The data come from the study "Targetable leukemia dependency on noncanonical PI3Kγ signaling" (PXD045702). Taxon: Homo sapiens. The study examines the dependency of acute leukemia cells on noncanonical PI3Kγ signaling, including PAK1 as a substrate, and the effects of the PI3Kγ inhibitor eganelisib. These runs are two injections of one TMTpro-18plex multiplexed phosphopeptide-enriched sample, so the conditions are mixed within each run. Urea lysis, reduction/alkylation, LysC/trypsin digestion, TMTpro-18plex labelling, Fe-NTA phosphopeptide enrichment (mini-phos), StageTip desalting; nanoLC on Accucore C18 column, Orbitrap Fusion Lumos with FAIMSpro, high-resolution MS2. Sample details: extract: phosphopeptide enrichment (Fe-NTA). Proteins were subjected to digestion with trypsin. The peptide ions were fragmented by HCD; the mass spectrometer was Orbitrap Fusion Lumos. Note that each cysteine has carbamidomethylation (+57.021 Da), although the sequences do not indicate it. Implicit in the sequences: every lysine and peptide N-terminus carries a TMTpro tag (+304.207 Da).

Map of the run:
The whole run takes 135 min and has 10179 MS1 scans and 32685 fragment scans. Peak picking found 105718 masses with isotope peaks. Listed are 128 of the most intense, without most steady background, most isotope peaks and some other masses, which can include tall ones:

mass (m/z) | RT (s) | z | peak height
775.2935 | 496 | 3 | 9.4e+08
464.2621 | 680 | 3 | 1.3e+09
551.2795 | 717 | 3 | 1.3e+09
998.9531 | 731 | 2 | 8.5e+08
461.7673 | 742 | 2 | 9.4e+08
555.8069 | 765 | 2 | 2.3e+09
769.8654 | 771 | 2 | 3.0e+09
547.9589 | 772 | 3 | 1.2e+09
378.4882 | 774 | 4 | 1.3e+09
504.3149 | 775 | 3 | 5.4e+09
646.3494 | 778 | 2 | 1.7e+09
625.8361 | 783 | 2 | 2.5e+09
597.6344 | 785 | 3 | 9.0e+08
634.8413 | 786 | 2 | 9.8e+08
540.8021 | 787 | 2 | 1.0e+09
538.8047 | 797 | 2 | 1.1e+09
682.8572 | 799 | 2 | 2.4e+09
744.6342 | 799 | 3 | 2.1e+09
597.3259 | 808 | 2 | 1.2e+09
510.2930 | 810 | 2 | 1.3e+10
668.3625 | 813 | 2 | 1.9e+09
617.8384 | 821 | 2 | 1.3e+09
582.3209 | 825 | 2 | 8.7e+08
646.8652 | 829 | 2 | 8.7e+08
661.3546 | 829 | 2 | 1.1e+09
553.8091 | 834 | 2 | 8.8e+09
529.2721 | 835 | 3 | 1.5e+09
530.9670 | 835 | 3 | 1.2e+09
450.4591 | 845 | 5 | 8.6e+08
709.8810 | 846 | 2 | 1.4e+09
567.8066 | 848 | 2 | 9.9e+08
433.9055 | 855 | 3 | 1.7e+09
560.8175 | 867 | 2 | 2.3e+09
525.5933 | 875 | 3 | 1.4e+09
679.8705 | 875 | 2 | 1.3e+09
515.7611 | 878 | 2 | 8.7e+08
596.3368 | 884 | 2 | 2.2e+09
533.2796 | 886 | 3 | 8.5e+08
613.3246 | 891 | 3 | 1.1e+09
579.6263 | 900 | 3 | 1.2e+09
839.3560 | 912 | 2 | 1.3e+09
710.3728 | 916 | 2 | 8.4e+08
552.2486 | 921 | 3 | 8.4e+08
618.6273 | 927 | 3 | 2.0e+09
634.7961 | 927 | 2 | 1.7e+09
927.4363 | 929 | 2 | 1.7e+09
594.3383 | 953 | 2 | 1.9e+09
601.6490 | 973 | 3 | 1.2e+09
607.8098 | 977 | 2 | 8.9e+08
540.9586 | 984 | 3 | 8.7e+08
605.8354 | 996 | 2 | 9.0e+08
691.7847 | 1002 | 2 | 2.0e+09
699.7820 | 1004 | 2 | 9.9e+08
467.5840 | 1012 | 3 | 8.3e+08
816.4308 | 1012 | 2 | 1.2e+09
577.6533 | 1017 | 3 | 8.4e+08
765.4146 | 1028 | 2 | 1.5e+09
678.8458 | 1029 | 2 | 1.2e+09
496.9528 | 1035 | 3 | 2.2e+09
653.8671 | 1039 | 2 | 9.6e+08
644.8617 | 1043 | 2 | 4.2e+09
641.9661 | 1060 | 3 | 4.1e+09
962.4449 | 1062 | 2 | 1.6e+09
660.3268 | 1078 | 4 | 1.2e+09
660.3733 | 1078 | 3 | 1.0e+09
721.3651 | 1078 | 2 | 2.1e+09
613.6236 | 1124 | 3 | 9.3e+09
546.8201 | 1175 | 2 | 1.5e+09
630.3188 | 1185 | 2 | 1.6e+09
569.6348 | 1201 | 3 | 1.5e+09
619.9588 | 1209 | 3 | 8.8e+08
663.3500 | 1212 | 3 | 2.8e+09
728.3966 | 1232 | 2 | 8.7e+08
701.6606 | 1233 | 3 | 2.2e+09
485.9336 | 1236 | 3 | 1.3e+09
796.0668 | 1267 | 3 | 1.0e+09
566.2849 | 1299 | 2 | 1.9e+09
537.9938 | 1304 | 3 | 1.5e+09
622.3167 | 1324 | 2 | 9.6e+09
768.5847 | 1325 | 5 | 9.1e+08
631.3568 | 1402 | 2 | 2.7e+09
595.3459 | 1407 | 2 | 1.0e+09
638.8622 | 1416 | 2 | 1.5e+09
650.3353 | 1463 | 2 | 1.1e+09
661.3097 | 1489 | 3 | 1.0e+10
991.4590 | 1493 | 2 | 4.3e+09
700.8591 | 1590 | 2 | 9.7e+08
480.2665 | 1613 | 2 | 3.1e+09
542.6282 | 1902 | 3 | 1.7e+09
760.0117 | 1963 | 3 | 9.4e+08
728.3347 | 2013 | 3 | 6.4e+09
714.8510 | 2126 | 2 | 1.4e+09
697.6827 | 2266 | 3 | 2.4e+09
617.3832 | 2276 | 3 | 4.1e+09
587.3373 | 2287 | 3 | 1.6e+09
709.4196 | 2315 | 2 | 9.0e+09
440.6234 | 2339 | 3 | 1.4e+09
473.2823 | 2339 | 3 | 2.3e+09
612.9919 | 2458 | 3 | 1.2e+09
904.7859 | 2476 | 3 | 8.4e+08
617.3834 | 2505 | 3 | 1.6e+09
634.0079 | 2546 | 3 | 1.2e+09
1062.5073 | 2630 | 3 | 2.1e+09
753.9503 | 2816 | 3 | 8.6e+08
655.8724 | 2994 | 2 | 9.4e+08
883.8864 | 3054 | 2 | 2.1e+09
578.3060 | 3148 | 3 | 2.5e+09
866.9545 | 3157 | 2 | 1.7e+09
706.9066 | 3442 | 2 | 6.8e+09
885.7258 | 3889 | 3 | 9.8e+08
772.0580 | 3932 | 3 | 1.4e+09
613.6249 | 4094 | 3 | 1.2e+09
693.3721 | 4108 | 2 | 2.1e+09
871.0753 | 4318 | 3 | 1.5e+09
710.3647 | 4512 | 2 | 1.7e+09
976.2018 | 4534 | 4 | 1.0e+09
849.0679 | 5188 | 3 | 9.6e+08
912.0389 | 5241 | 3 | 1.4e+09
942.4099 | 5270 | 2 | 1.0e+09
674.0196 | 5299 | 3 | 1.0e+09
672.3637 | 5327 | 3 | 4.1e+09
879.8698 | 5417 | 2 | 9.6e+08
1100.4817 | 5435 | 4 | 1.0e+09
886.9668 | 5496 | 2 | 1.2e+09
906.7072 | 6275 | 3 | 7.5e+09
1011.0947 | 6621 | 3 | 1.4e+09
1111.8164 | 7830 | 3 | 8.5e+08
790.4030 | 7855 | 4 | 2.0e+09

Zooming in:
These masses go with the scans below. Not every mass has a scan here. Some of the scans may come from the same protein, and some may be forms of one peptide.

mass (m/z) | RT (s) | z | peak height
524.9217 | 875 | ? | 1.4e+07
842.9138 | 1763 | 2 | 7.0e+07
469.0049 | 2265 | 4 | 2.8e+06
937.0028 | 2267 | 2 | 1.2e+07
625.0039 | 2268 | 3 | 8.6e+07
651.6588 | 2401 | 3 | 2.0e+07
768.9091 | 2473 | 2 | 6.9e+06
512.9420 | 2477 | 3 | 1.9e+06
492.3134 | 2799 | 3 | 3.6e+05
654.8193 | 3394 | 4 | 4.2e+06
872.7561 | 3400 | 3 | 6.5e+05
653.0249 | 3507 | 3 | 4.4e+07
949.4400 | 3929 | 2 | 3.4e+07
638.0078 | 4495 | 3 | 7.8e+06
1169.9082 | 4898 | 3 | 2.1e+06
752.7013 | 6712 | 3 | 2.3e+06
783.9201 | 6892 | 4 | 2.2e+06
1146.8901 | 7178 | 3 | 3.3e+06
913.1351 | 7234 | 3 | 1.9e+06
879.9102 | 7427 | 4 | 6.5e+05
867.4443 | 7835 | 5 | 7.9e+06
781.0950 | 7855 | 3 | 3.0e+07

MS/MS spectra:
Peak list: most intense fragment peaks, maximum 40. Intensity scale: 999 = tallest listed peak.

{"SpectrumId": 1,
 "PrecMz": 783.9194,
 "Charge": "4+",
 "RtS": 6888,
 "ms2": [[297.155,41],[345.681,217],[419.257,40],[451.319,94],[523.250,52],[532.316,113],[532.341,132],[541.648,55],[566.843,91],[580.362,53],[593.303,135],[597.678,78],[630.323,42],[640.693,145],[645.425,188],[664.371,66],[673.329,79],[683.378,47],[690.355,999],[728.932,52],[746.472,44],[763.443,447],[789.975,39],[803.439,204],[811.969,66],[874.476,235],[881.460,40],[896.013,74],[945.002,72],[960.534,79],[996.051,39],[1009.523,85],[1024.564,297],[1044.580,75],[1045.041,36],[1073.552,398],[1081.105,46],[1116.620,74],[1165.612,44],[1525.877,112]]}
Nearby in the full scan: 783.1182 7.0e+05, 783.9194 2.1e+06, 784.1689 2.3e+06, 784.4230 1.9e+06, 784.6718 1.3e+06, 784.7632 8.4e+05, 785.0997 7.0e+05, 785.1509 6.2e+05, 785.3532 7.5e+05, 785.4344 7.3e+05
What each peak is: 593.303 -> y5, 297.155 -> y5++, 690.355 -> y6 +P, 345.681 -> y6++, 803.439 -> y7 +L, 874.476 -> y8 +A, 1044.580 -> y10 +GL, 419.257 -> b1 +N, 532.341 -> b2 +L, 645.425 -> b3 +L, 566.843 -> b7++, 728.932 -> b10++ +PNL, 945.002 -> b14++, 1009.523 -> b15++ +E, 1045.041 -> b16++ +A, 1073.552 -> b17++ +G, 1165.612 -> b19++ +LA, 673.329 -> y6-NH3, 1525.877 -> b11-H3PO4, 763.443 -> b11-H3PO4++, 811.969 -> b12-H3PO4++, 896.013 -> b14-H3PO4++, 960.534 -> b15-H3PO4++, 996.051 -> b16-H3PO4++, 1024.564 -> b17-H3PO4++, 1081.105 -> b18-H3PO4++, 1116.620 -> b19-H3PO4++, 523.250 -> int(PPAEAG)
Likeliest peptide: NLLPAYRPNLS[+79.9663]PPAEAGLALPPTGYR (prob. 99%)
From: Zinc finger protein 687 (ZNF687, Q8N1G0)

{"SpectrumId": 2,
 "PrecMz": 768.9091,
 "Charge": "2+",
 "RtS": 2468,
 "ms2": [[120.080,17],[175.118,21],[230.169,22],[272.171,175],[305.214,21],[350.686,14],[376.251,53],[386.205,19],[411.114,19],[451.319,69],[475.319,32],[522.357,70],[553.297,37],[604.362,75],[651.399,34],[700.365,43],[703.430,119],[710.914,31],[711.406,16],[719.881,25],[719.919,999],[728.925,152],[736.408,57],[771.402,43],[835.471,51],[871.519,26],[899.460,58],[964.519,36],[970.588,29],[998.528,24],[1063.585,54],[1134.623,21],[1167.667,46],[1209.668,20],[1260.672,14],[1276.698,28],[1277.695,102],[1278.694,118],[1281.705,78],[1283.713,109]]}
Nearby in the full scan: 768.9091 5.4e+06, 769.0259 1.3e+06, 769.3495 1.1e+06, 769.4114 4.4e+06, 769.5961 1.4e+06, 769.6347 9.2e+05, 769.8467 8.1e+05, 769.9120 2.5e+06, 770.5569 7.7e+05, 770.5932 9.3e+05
What each peak is: 175.118 -> y1 +R, 272.171 -> y2 +P, 376.251 -> b1 +A, 475.319 -> b2 +V, 604.362 -> b3 +E, 703.430 -> b4 +V, 871.519 -> b6 +PA, 970.588 -> b7 +V, 736.408 -> y7-H3PO4, 835.471 -> y8-H3PO4, 964.519 -> y9-H3PO4, 1063.585 -> y10-H3PO4, 1167.667 -> b9-H3PO4, 719.919 -> p-H3PO4++, 305.214 -> intact tag
Likeliest peptide: AVEVPAVQS[+79.9663]PR (prob. 99%)
From: Sororin (CDCA5, Q96FF9)

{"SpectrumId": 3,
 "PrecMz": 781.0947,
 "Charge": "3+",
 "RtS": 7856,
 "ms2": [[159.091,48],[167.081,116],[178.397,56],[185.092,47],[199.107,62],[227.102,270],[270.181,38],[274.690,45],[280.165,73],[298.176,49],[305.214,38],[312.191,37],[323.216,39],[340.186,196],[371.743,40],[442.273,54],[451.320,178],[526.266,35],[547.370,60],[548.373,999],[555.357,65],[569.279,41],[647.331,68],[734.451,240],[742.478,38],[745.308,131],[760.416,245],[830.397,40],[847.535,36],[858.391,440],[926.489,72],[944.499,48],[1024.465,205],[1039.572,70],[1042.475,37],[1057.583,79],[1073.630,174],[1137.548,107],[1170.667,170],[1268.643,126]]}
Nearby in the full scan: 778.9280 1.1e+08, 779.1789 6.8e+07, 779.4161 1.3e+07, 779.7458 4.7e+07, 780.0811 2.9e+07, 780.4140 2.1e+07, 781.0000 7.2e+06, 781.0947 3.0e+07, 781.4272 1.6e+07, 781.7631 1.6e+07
What each peak is: 451.320 -> y1 +K, 548.373 -> y2 +P, 274.690 -> y2++, 734.451 -> y3 +W, 847.535 -> y4 +I, 1073.630 -> y6 +PE, 745.308 -> b4, 858.391 -> b5 +L, 1042.475 -> b7 +PS, 1268.643 -> b9 +IL, 647.331 -> b4-H3PO4, 760.416 -> b5-H3PO4, 944.499 -> b7-H3PO4, 1024.465 -> b7-H2O, 1057.583 -> b8-H3PO4, 1137.548 -> b8-H2O, 1170.667 -> b9-H3PO4, 830.397 -> a5, 167.081 -> int(PS-H2O), 185.092 -> int(PS), 199.107 -> int(PE-CO), 227.102 -> int(PE), 280.165 -> int(LPS-H2O), 298.176 -> int(LPS), 340.186 -> int(ELP), 526.266 -> int(PEIW), 159.091 -> Imm-W, 305.214 -> intact tag
Likeliest peptide: SGS[+79.9663]ELPSILPEIWPK (prob. 70%) / S[+79.9663]GSELPSILPEIWPK (prob. 30%)
Same sequence; the site is what is uncertain.
From: Sororin (CDCA5, Q96FF9)

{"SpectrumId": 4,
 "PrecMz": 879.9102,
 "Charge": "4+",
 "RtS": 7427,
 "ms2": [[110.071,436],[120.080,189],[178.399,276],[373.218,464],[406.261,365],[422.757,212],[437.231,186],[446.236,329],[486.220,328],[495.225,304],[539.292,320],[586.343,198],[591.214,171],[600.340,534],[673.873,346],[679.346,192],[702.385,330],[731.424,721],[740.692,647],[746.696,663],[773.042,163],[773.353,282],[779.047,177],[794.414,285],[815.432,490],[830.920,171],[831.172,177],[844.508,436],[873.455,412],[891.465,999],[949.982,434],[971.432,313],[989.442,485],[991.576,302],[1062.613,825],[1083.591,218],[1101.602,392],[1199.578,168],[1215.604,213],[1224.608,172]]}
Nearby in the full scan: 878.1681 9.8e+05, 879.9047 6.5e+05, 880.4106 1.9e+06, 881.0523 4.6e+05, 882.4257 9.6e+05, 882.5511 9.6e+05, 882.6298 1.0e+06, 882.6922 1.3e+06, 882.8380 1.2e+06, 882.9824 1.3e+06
What each peak is: 373.218 -> y3 +PTR, 989.442 -> y9, 495.225 -> y9++, 1199.578 -> y11 +PL, 406.261 -> b1 +T, 731.424 -> b4 +PLD, 844.508 -> b5 +L, 991.576 -> b6 +F, 1062.613 -> b7 +A, 600.340 -> b8++ +H, 673.873 -> b9++ +F, 702.385 -> b10++ +G, 815.432 -> b12++ +PE, 949.982 -> b15++ +PGD, 679.346 -> b16+++ +H, 773.353 -> b18+++ +S[+79.9663]D, 539.292 -> y5-H3PO4, 794.414 -> y8-H3PO4, 891.465 -> y9-H3PO4, 971.432 -> y9-H2O, 446.236 -> y9-H3PO4++, 486.220 -> y9-H2O++, 1101.602 -> y11-H3PO4, 1215.604 -> b20-H3PO4++, 110.071 -> Imm-H, 120.080 -> Imm-F
Likeliest peptide: TPLDLFAHFGPEPGDHS[+79.9663]DPLPPSAPS[+79.9663]PTR (prob. 98%)
From: Zinc finger protein 687 (ZNF687, Q8N1G0)

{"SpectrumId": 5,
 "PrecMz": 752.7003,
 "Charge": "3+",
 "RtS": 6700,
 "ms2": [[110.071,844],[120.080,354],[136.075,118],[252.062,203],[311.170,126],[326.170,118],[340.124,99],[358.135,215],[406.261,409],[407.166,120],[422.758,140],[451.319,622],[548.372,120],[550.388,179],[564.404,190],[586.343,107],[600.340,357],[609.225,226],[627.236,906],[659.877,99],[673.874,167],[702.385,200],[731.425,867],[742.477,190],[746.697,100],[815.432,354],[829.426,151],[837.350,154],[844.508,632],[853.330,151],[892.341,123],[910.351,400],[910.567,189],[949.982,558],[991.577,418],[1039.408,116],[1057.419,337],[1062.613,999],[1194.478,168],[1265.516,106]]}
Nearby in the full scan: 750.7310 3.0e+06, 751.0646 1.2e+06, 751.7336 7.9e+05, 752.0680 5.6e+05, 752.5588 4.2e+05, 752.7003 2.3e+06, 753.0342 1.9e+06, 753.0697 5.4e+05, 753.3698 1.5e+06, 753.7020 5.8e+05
Against scan 4, this peptide measures about 1260.53 Da lighter. Recurring here: that scan's b5, b6, b7, b8++, b9++, b10++, b12++ and b15++.
What each peak is: 358.135 -> y3 +HSD, 627.236 -> y6 +PGD, 853.330 -> y8 +PE, 910.351 -> y9 +G, 1057.419 -> y10 +F, 1194.478 -> y11 +H, 1265.516 -> y12 +A, 406.261 -> b1 +T, 731.425 -> b4 +PLD, 844.508 -> b5 +L, 991.577 -> b6 +F, 1062.613 -> b7 +A, 600.340 -> b8++ +H, 673.874 -> b9++ +F, 702.385 -> b10++ +G, 815.432 -> b12++ +PE, 949.982 -> b15++ +PGD, 340.124 -> y3-H2O, 609.225 -> y6-H2O, 892.341 -> y9-H2O, 1039.408 -> y10-H2O, 746.697 -> p-H2O+++, 326.170 -> int(PLD), 407.166 -> int(PGDH), 110.071 -> Imm-H, 120.080 -> Imm-F
Likeliest peptide: TPLDLFAHFGPEPGDHSD (prob. 99%)
From: Zinc finger protein 687 (ZNF687, Q8N1G0)

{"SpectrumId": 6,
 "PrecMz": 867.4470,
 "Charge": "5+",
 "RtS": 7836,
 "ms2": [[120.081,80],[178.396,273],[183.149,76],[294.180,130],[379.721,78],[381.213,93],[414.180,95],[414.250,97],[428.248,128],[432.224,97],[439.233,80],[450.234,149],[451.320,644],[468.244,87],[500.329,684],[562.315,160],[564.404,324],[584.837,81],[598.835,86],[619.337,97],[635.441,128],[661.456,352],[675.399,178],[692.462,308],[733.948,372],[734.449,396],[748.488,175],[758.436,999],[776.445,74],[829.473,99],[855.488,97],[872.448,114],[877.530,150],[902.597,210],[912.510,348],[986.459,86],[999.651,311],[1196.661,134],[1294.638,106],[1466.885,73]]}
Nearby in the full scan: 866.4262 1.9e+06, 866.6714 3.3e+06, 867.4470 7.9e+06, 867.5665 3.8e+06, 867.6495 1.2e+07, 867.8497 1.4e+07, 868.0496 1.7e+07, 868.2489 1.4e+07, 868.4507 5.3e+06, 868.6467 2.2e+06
What each peak is: 451.320 -> y1 +K, 564.404 -> y2 +L, 635.441 -> y3 +A, 692.462 -> y4 +G, 902.597 -> y6 +PL, 999.651 -> y7 +P, 500.329 -> y7++, 1466.885 -> y12, 733.948 -> y12++, 562.315 -> b3 +EGA, 675.399 -> b4 +L, 1294.638 -> b9, 758.436 -> b5-H3PO4, 855.488 -> b6-H3PO4, 1196.661 -> b9-H3PO4, 294.180 -> int(PPV), 381.213 -> int(PPVS), 414.180 -> int(PGMQ), 439.233 -> int(PPPF), 468.244 -> int(PPVSS), 120.081 -> Imm-F, 734.449 -> y12++ 13C
Likeliest peptide: EGALT[+79.9663]PPPFPSSFELAQENGPGMQPPVSSPPLGALK (prob. 90%)
From: Zinc finger protein 687 (ZNF687, Q8N1G0)

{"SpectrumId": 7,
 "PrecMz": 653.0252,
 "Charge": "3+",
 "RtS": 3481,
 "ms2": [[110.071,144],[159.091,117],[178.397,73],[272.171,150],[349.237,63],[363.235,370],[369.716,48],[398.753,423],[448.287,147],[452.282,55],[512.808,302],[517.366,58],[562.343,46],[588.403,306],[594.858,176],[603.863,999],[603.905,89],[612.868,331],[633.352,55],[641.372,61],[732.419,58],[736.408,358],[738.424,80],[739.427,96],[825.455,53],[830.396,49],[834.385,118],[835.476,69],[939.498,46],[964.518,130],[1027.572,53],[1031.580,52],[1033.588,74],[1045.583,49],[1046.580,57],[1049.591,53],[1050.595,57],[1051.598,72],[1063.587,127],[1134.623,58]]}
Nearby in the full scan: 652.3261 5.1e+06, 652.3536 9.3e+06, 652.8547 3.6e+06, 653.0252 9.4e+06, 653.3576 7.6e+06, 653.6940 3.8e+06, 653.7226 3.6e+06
What each peak is: 272.171 -> y2 +PR, 834.385 -> y7, 517.366 -> b2 +IV, 588.403 -> b3 +A, 363.235 -> b4++ +H, 398.753 -> b5++ +A, 448.287 -> b6++ +V, 512.808 -> b7++ +E, 562.343 -> b8++ +V, 736.408 -> y7-H3PO4, 835.476 -> y8-H3PO4, 964.518 -> y9-H3PO4, 1063.587 -> y10-H3PO4, 1134.623 -> y11-H3PO4, 110.071 -> Imm-H
Likeliest peptide: IVAHAVEVPAVQS[+79.9663]PR (prob. 99%)
From: Sororin (CDCA5, Q96FF9)

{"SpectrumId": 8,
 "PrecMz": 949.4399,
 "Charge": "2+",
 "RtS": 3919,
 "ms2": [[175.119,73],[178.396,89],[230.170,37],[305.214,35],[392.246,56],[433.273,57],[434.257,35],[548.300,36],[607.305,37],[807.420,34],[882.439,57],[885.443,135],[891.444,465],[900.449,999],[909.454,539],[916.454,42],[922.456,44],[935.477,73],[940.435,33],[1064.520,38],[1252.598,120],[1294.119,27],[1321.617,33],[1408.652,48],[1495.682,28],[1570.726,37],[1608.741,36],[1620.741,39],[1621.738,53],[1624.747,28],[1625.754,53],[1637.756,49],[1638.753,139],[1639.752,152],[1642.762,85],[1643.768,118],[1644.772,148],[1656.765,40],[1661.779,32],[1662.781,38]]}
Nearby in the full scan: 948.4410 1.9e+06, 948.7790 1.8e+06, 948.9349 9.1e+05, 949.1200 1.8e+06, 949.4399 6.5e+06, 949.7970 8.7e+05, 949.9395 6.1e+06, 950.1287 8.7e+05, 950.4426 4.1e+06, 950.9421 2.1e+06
What each peak is: 175.119 -> y1 +R, 607.305 -> y5, 807.420 -> y7 +SL, 935.477 -> y8 +Q, 1064.520 -> y9 +E, 1252.598 -> y11 +ST, 392.246 -> b1 +S, 1321.617 -> y12-H3PO4, 1408.652 -> y13-H3PO4, 548.300 -> b3-H3PO4, 900.449 -> p-H3PO4++, 940.435 -> p-H2O++, 305.214 -> intact tag
Likeliest peptide: SSS[+79.9663]STEQSLMMGLR (prob. 75%) / SS[+79.9663]SSTEQSLMMGLR (prob. 20%)
Same sequence; the site is what is uncertain.
From: Zinc finger protein 687 (ZNF687, Q8N1G0)

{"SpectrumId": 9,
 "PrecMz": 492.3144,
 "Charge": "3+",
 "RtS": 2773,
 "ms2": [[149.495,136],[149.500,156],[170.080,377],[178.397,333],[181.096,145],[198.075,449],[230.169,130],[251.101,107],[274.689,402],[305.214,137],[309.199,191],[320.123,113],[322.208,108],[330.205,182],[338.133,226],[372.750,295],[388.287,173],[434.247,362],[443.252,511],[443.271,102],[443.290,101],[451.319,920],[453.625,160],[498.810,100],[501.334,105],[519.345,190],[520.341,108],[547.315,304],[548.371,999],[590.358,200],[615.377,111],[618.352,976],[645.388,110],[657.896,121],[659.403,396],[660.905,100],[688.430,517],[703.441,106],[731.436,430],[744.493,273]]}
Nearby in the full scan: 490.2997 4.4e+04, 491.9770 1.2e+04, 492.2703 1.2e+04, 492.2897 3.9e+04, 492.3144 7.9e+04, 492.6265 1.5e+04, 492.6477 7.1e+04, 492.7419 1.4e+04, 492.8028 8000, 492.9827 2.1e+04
What each peak is: 451.319 -> y1 +K, 548.371 -> y2 +P, 274.689 -> y2++, 744.493 -> y4 +LT[-18.0106], 372.750 -> y4++, 547.315 -> b4, 618.352 -> b5 +A, 731.436 -> b6 +L, 590.358 -> a5, 703.441 -> a6, 181.096 -> int(T[-18.0106]P), 305.214 -> intact tag
Likeliest peptide: GAGGALLT[-18.0106]PK (prob. 90%)
From: Zinc finger protein 687 (ZNF687, Q8N1G0)

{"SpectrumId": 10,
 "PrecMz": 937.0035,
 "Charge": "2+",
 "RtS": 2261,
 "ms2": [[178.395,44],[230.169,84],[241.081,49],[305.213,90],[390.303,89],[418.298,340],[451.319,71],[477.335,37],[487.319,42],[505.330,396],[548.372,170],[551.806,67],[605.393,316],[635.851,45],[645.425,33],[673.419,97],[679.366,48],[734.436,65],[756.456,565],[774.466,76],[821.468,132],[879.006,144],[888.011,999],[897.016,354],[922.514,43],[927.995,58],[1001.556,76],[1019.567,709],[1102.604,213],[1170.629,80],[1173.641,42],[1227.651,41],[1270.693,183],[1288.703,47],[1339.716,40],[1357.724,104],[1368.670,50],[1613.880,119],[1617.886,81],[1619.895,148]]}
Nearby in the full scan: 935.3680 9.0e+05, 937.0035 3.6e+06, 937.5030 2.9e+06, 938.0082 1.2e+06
What each peak is: 451.319 -> y1 +K, 548.372 -> y2 +P, 605.393 -> y3 +G, 734.436 -> y4 +E, 821.468 -> y5 +S, 922.514 -> y6 +T, 1019.567 -> y7 +P, 1368.670 -> y10 +PAT[+79.9663], 418.298 -> b1 +L, 505.330 -> b2 +S, 673.419 -> b4 +PA, 1001.556 -> y7-H2O, 1102.604 -> y8-H3PO4, 551.806 -> y8-H3PO4++, 1173.641 -> y9-H3PO4, 1270.693 -> y10-H3PO4, 635.851 -> y10-H3PO4++, 1357.724 -> y11-H3PO4, 679.366 -> y11-H3PO4++, 487.319 -> b2-H2O, 756.456 -> b5-H3PO4, 1170.629 -> b9-H3PO4, 1227.651 -> b10-H3PO4, 390.303 -> a1, 477.335 -> a2, 645.425 -> a4, 888.011 -> p-H3PO4++, 927.995 -> p-H2O++, 305.213 -> intact tag
Likeliest peptide: LSPAT[+79.9663]PTSEGPK (prob. 99%)
From: Zinc finger protein 687 (ZNF687, Q8N1G0)

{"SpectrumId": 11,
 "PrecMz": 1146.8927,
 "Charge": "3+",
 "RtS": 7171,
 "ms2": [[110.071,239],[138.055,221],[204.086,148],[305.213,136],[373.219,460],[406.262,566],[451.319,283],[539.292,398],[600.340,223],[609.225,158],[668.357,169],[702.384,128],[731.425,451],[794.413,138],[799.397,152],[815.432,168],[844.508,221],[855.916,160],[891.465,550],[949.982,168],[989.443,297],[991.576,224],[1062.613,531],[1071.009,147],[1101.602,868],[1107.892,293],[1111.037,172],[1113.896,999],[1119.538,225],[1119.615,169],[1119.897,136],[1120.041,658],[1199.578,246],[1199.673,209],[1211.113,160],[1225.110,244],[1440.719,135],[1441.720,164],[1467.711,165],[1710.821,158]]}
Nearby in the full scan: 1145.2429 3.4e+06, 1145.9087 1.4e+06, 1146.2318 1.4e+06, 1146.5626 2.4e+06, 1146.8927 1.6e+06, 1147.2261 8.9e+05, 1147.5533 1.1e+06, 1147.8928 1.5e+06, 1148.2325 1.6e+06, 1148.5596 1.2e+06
What each peak is: 373.219 -> y3 +PTR, 989.443 -> y9, 1199.578 -> y11 +PL, 406.262 -> b1 +T, 731.425 -> b4 +PLD, 844.508 -> b5 +L, 991.576 -> b6 +F, 1062.613 -> b7 +A, 1199.673 -> b8 +H, 600.340 -> b8++, 702.384 -> b10++ +FG, 815.432 -> b12++ +PE, 949.982 -> b15++ +PGD, 1119.538 -> b18++ +HSD, 539.292 -> y5-H3PO4, 794.413 -> y8-H3PO4, 891.465 -> y9-H3PO4, 1101.602 -> y11-H3PO4, 1440.719 -> y14-H3PO4, 609.225 -> int(PGDHSD), 110.071 -> Imm-H, 305.213 -> intact tag, 1120.041 -> b18++ 13C, 1441.720 -> y14-H3PO4 13C
Likeliest peptide: TPLDLFAHFGPEPGDHSDPLPPSAPS[+79.9663]PTR selected as M+2 (prob. 98%)
From: Zinc finger protein 687 (ZNF687, Q8N1G0)

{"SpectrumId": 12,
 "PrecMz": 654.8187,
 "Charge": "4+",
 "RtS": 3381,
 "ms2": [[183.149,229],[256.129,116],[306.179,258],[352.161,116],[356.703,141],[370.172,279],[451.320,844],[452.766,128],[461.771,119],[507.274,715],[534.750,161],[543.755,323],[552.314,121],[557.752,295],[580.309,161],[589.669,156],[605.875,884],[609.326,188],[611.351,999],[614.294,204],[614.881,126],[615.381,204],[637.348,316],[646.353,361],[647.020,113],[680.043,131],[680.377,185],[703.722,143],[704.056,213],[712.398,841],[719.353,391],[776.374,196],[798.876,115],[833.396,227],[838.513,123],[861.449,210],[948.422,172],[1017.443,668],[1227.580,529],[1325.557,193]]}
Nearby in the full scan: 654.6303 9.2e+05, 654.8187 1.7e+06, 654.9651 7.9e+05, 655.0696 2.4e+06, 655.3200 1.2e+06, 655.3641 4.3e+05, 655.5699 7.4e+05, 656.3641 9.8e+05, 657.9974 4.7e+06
What each peak is: 451.320 -> y1 +K, 611.351 -> y2 +C, 306.179 -> y2++, 712.398 -> y3 +T, 356.703 -> y3++, 461.771 -> y5++ +PL, 646.353 -> y10++, 507.274 -> b2 +SD, 719.353 -> b4 +PD, 776.374 -> b5 +G, 833.396 -> b6 +G, 948.422 -> b7 +D, 1325.557 -> b10 +S[+79.9663]PL, 452.766 -> y5-H2O++, 637.348 -> y10-H2O++, 1017.443 -> b8-H3PO4, 1227.580 -> b10-H3PO4, 256.129 -> int(PAS), 370.172 -> int(PASGG)
Likeliest peptide: SDPDGGDS[+79.9663]PLPASGGPLTCK (prob. 99%)
From: Zinc finger protein 687 (ZNF687, Q8N1G0)

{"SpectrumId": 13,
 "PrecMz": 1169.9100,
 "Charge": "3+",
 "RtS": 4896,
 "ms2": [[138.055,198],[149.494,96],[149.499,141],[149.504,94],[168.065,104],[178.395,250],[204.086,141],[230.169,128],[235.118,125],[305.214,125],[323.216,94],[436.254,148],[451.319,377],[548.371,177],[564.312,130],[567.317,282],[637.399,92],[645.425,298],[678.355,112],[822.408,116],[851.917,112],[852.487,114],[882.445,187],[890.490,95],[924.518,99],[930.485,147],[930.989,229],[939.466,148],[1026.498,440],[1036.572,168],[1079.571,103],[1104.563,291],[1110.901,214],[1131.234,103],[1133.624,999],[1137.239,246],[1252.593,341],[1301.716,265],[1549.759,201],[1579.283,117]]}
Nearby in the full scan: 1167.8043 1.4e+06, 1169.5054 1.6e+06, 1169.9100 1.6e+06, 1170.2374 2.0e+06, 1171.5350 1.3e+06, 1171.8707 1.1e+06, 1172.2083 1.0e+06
What each peak is: 451.319 -> y1 +K, 637.399 -> y2 +W, 852.487 -> y5 +GGT, 1036.572 -> y7 +PS, 1133.624 -> y8 +P, 567.317 -> y8++, 1301.716 -> y10 +PA, 851.917 -> y13++ +PHS[+79.9663], 436.254 -> b1 +M, 564.312 -> b2 +Q, 678.355 -> b3 +N, 882.445 -> b5 +GF, 939.466 -> b6 +G, 1026.498 -> b7 +S, 1252.593 -> b9 +PE, 1549.759 -> b12 +PSL, 930.485 -> y16-H3PO4++, 235.118 -> int(PH), 305.214 -> intact tag, 930.989 -> y16-H3PO4++ 13C
Likeliest peptide: MQNGFGSPEPSLPGTPHS[+79.9663]PAPPSGGTWK selected as M+1 (prob. 95%)
From: Zinc finger protein 687 (ZNF687, Q8N1G0)

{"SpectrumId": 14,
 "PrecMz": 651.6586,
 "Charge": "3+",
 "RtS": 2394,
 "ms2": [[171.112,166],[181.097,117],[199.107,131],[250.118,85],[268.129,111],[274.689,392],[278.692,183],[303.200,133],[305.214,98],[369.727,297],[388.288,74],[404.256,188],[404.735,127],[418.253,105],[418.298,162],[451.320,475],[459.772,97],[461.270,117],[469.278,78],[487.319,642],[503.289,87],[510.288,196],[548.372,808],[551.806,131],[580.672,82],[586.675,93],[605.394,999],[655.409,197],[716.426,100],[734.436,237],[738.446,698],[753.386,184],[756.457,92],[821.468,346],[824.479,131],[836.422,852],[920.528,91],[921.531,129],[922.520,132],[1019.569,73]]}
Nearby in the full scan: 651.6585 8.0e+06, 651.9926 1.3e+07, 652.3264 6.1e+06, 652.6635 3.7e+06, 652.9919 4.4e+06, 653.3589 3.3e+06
Relative to scan 10, this peptide measures about 79.96 Da heavier. Shared peaks include scan 10's b1, y1, y2, y3, y4, y5, y6 and y7. Moved by the same mass: scan 10's b4 to 753.386.
What each peak is: 451.320 -> y1 +K, 548.372 -> y2 +P, 274.689 -> y2++, 605.394 -> y3 +G, 303.200 -> y3++, 734.436 -> y4 +E, 821.468 -> y5 +S, 922.520 -> y6 +T, 1019.569 -> y7 +P, 510.288 -> y7++, 418.298 -> b1 +L, 753.386 -> b4 +S[+79.9663]PA, 716.426 -> y4-H2O, 551.806 -> y8-H3PO4++, 487.319 -> b2-H3PO4, 655.409 -> b4-H3PO4, 836.422 -> b5-H3PO4, 171.112 -> int(PT-CO), 181.097 -> int(PT-H2O), 199.107 -> int(PT), 305.214 -> intact tag
Likeliest peptide: LS[+79.9663]PAT[+79.9663]PTSEGPK (prob. 99%)
From: Zinc finger protein 687 (ZNF687, Q8N1G0)

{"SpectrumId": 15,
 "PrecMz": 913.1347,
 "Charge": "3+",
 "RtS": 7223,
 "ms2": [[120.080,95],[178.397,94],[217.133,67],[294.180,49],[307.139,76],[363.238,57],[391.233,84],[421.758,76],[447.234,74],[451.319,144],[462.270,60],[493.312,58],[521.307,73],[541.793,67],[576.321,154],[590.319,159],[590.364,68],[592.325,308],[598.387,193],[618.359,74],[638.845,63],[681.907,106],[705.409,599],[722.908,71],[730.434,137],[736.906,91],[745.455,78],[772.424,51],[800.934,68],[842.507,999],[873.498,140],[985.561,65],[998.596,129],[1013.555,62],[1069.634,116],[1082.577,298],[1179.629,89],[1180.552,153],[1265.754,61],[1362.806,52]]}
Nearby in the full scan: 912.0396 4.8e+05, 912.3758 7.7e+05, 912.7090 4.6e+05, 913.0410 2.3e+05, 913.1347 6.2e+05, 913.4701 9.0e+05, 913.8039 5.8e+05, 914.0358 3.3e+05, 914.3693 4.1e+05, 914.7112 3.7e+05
What each peak is: 451.319 -> y1 +K, 598.387 -> y2 +F, 745.455 -> y3 +F, 842.507 -> y4 +P, 421.758 -> y4++, 998.596 -> y6 +GV, 1069.634 -> y7 +A, 1265.754 -> y9 +PV, 1362.806 -> y10 +P, 681.907 -> y10++, 730.434 -> y11++ +P, 592.325 -> b3 +ATD, 705.409 -> b4 +I, 873.498 -> b6 +PA, 1013.555 -> b8-H3PO4, 1180.552 -> b9-H3PO4, 294.180 -> int(PPV), 391.233 -> int(PPPV), 462.270 -> int(PPPVA), 521.307 -> int(PPVAGV), 120.080 -> Imm-F
Likeliest peptide: ATDIPAS[+79.9663]AS[+79.9663]PPPVAGVPFFK (prob. 99%)
From: Zinc finger protein 687 (ZNF687, Q8N1G0)

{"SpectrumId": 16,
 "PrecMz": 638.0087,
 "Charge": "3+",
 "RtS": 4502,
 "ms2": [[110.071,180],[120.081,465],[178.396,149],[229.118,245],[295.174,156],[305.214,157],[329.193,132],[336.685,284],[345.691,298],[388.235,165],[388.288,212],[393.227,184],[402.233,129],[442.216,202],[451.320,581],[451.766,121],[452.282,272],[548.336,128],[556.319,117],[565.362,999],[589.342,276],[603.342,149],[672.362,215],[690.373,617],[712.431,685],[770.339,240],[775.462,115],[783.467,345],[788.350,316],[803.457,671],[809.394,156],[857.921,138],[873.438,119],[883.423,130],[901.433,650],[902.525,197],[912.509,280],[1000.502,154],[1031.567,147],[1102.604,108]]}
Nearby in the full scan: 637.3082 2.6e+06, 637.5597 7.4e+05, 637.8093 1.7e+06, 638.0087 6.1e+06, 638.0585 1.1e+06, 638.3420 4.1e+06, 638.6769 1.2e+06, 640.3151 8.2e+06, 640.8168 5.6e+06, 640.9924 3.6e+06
What each peak is: 451.320 -> y1 +K, 565.362 -> y2 +N, 712.431 -> y3 +F, 783.467 -> y4 +A, 912.509 -> y5 +E, 788.350 -> b4, 901.433 -> b5 +L, 1000.502 -> b6 +V, 548.336 -> y2-NH3, 603.342 -> b3-H3PO4, 690.373 -> b4-H3PO4, 770.339 -> b4-H2O, 803.457 -> b5-H3PO4, 883.423 -> b5-H2O, 902.525 -> b6-H3PO4, 1031.567 -> b7-H3PO4, 1102.604 -> b8-H3PO4, 873.438 -> a5, 229.118 -> int(VE), 120.081 -> Imm-F, 305.214 -> intact tag
Likeliest peptide: T[+79.9663]QSSLVEAFNK (prob. 80%) / TQS[+79.9663]SLVEAFNK (prob. 15%)
Same sequence; the site is what is uncertain.
From: Zinc finger protein 687 (ZNF687, Q8N1G0)

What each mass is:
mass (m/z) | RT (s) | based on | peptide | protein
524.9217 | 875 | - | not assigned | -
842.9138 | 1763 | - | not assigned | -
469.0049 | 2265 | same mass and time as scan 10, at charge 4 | LSPAT[+79.9663]PTSEGPK | ZNF687
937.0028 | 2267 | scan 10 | LSPAT[+79.9663]PTSEGPK | ZNF687
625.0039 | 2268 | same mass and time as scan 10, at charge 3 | LSPAT[+79.9663]PTSEGPK | ZNF687
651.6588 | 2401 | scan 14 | LS[+79.9663]PAT[+79.9663]PTSEGPK | ZNF687
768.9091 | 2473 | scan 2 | AVEVPAVQS[+79.9663]PR | CDCA5
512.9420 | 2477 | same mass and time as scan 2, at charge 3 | AVEVPAVQS[+79.9663]PR | CDCA5
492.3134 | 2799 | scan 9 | GAGGALLT[-18.0106]PK | ZNF687
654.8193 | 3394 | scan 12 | SDPDGGDS[+79.9663]PLPASGGPLTCK | ZNF687
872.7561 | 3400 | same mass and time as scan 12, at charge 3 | SDPDGGDS[+79.9663]PLPASGGPLTCK | ZNF687
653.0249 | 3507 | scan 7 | IVAHAVEVPAVQS[+79.9663]PR | CDCA5
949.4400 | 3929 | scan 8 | SSS[+79.9663]STEQSLMMGLR (site uncertain) | ZNF687
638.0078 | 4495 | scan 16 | T[+79.9663]QSSLVEAFNK (site uncertain) | ZNF687
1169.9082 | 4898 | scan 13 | MQNGFGSPEPSLPGTPHS[+79.9663]PAPPSGGTWK selected as M+1 | ZNF687
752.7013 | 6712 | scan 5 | TPLDLFAHFGPEPGDHSD | ZNF687
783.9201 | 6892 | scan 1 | NLLPAYRPNLS[+79.9663]PPAEAGLALPPTGYR | ZNF687
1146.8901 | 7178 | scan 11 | TPLDLFAHFGPEPGDHSDPLPPSAPS[+79.9663]PTR selected as M+2 | ZNF687
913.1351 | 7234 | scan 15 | ATDIPAS[+79.9663]AS[+79.9663]PPPVAGVPFFK | ZNF687
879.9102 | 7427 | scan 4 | TPLDLFAHFGPEPGDHS[+79.9663]DPLPPSAPS[+79.9663]PTR | ZNF687
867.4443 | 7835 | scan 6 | EGALT[+79.9663]PPPFPSSFELAQENGPGMQPPVSSPPLGALK | ZNF687
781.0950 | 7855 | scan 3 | SGS[+79.9663]ELPSILPEIWPK (site uncertain) | CDCA5

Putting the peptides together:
- Scans 1, 4, 5, 6, 8, 9, 10, 11, 12, 13, 14, 15 and 16: 11 peptides of Zinc finger protein 687 (ZNF687, Q8N1G0). These scans cover residues 123-150, 158-222, 245-264, 373-384, 493-503, 509-534, 893-902, 1116-1129 and 1184-1203 of its 1237 residues.
- Scans 2, 3 and 7: 3 peptides of Sororin (CDCA5, Q96FF9). These scans cover residues 33-47 and 63-77 of its 252 residues.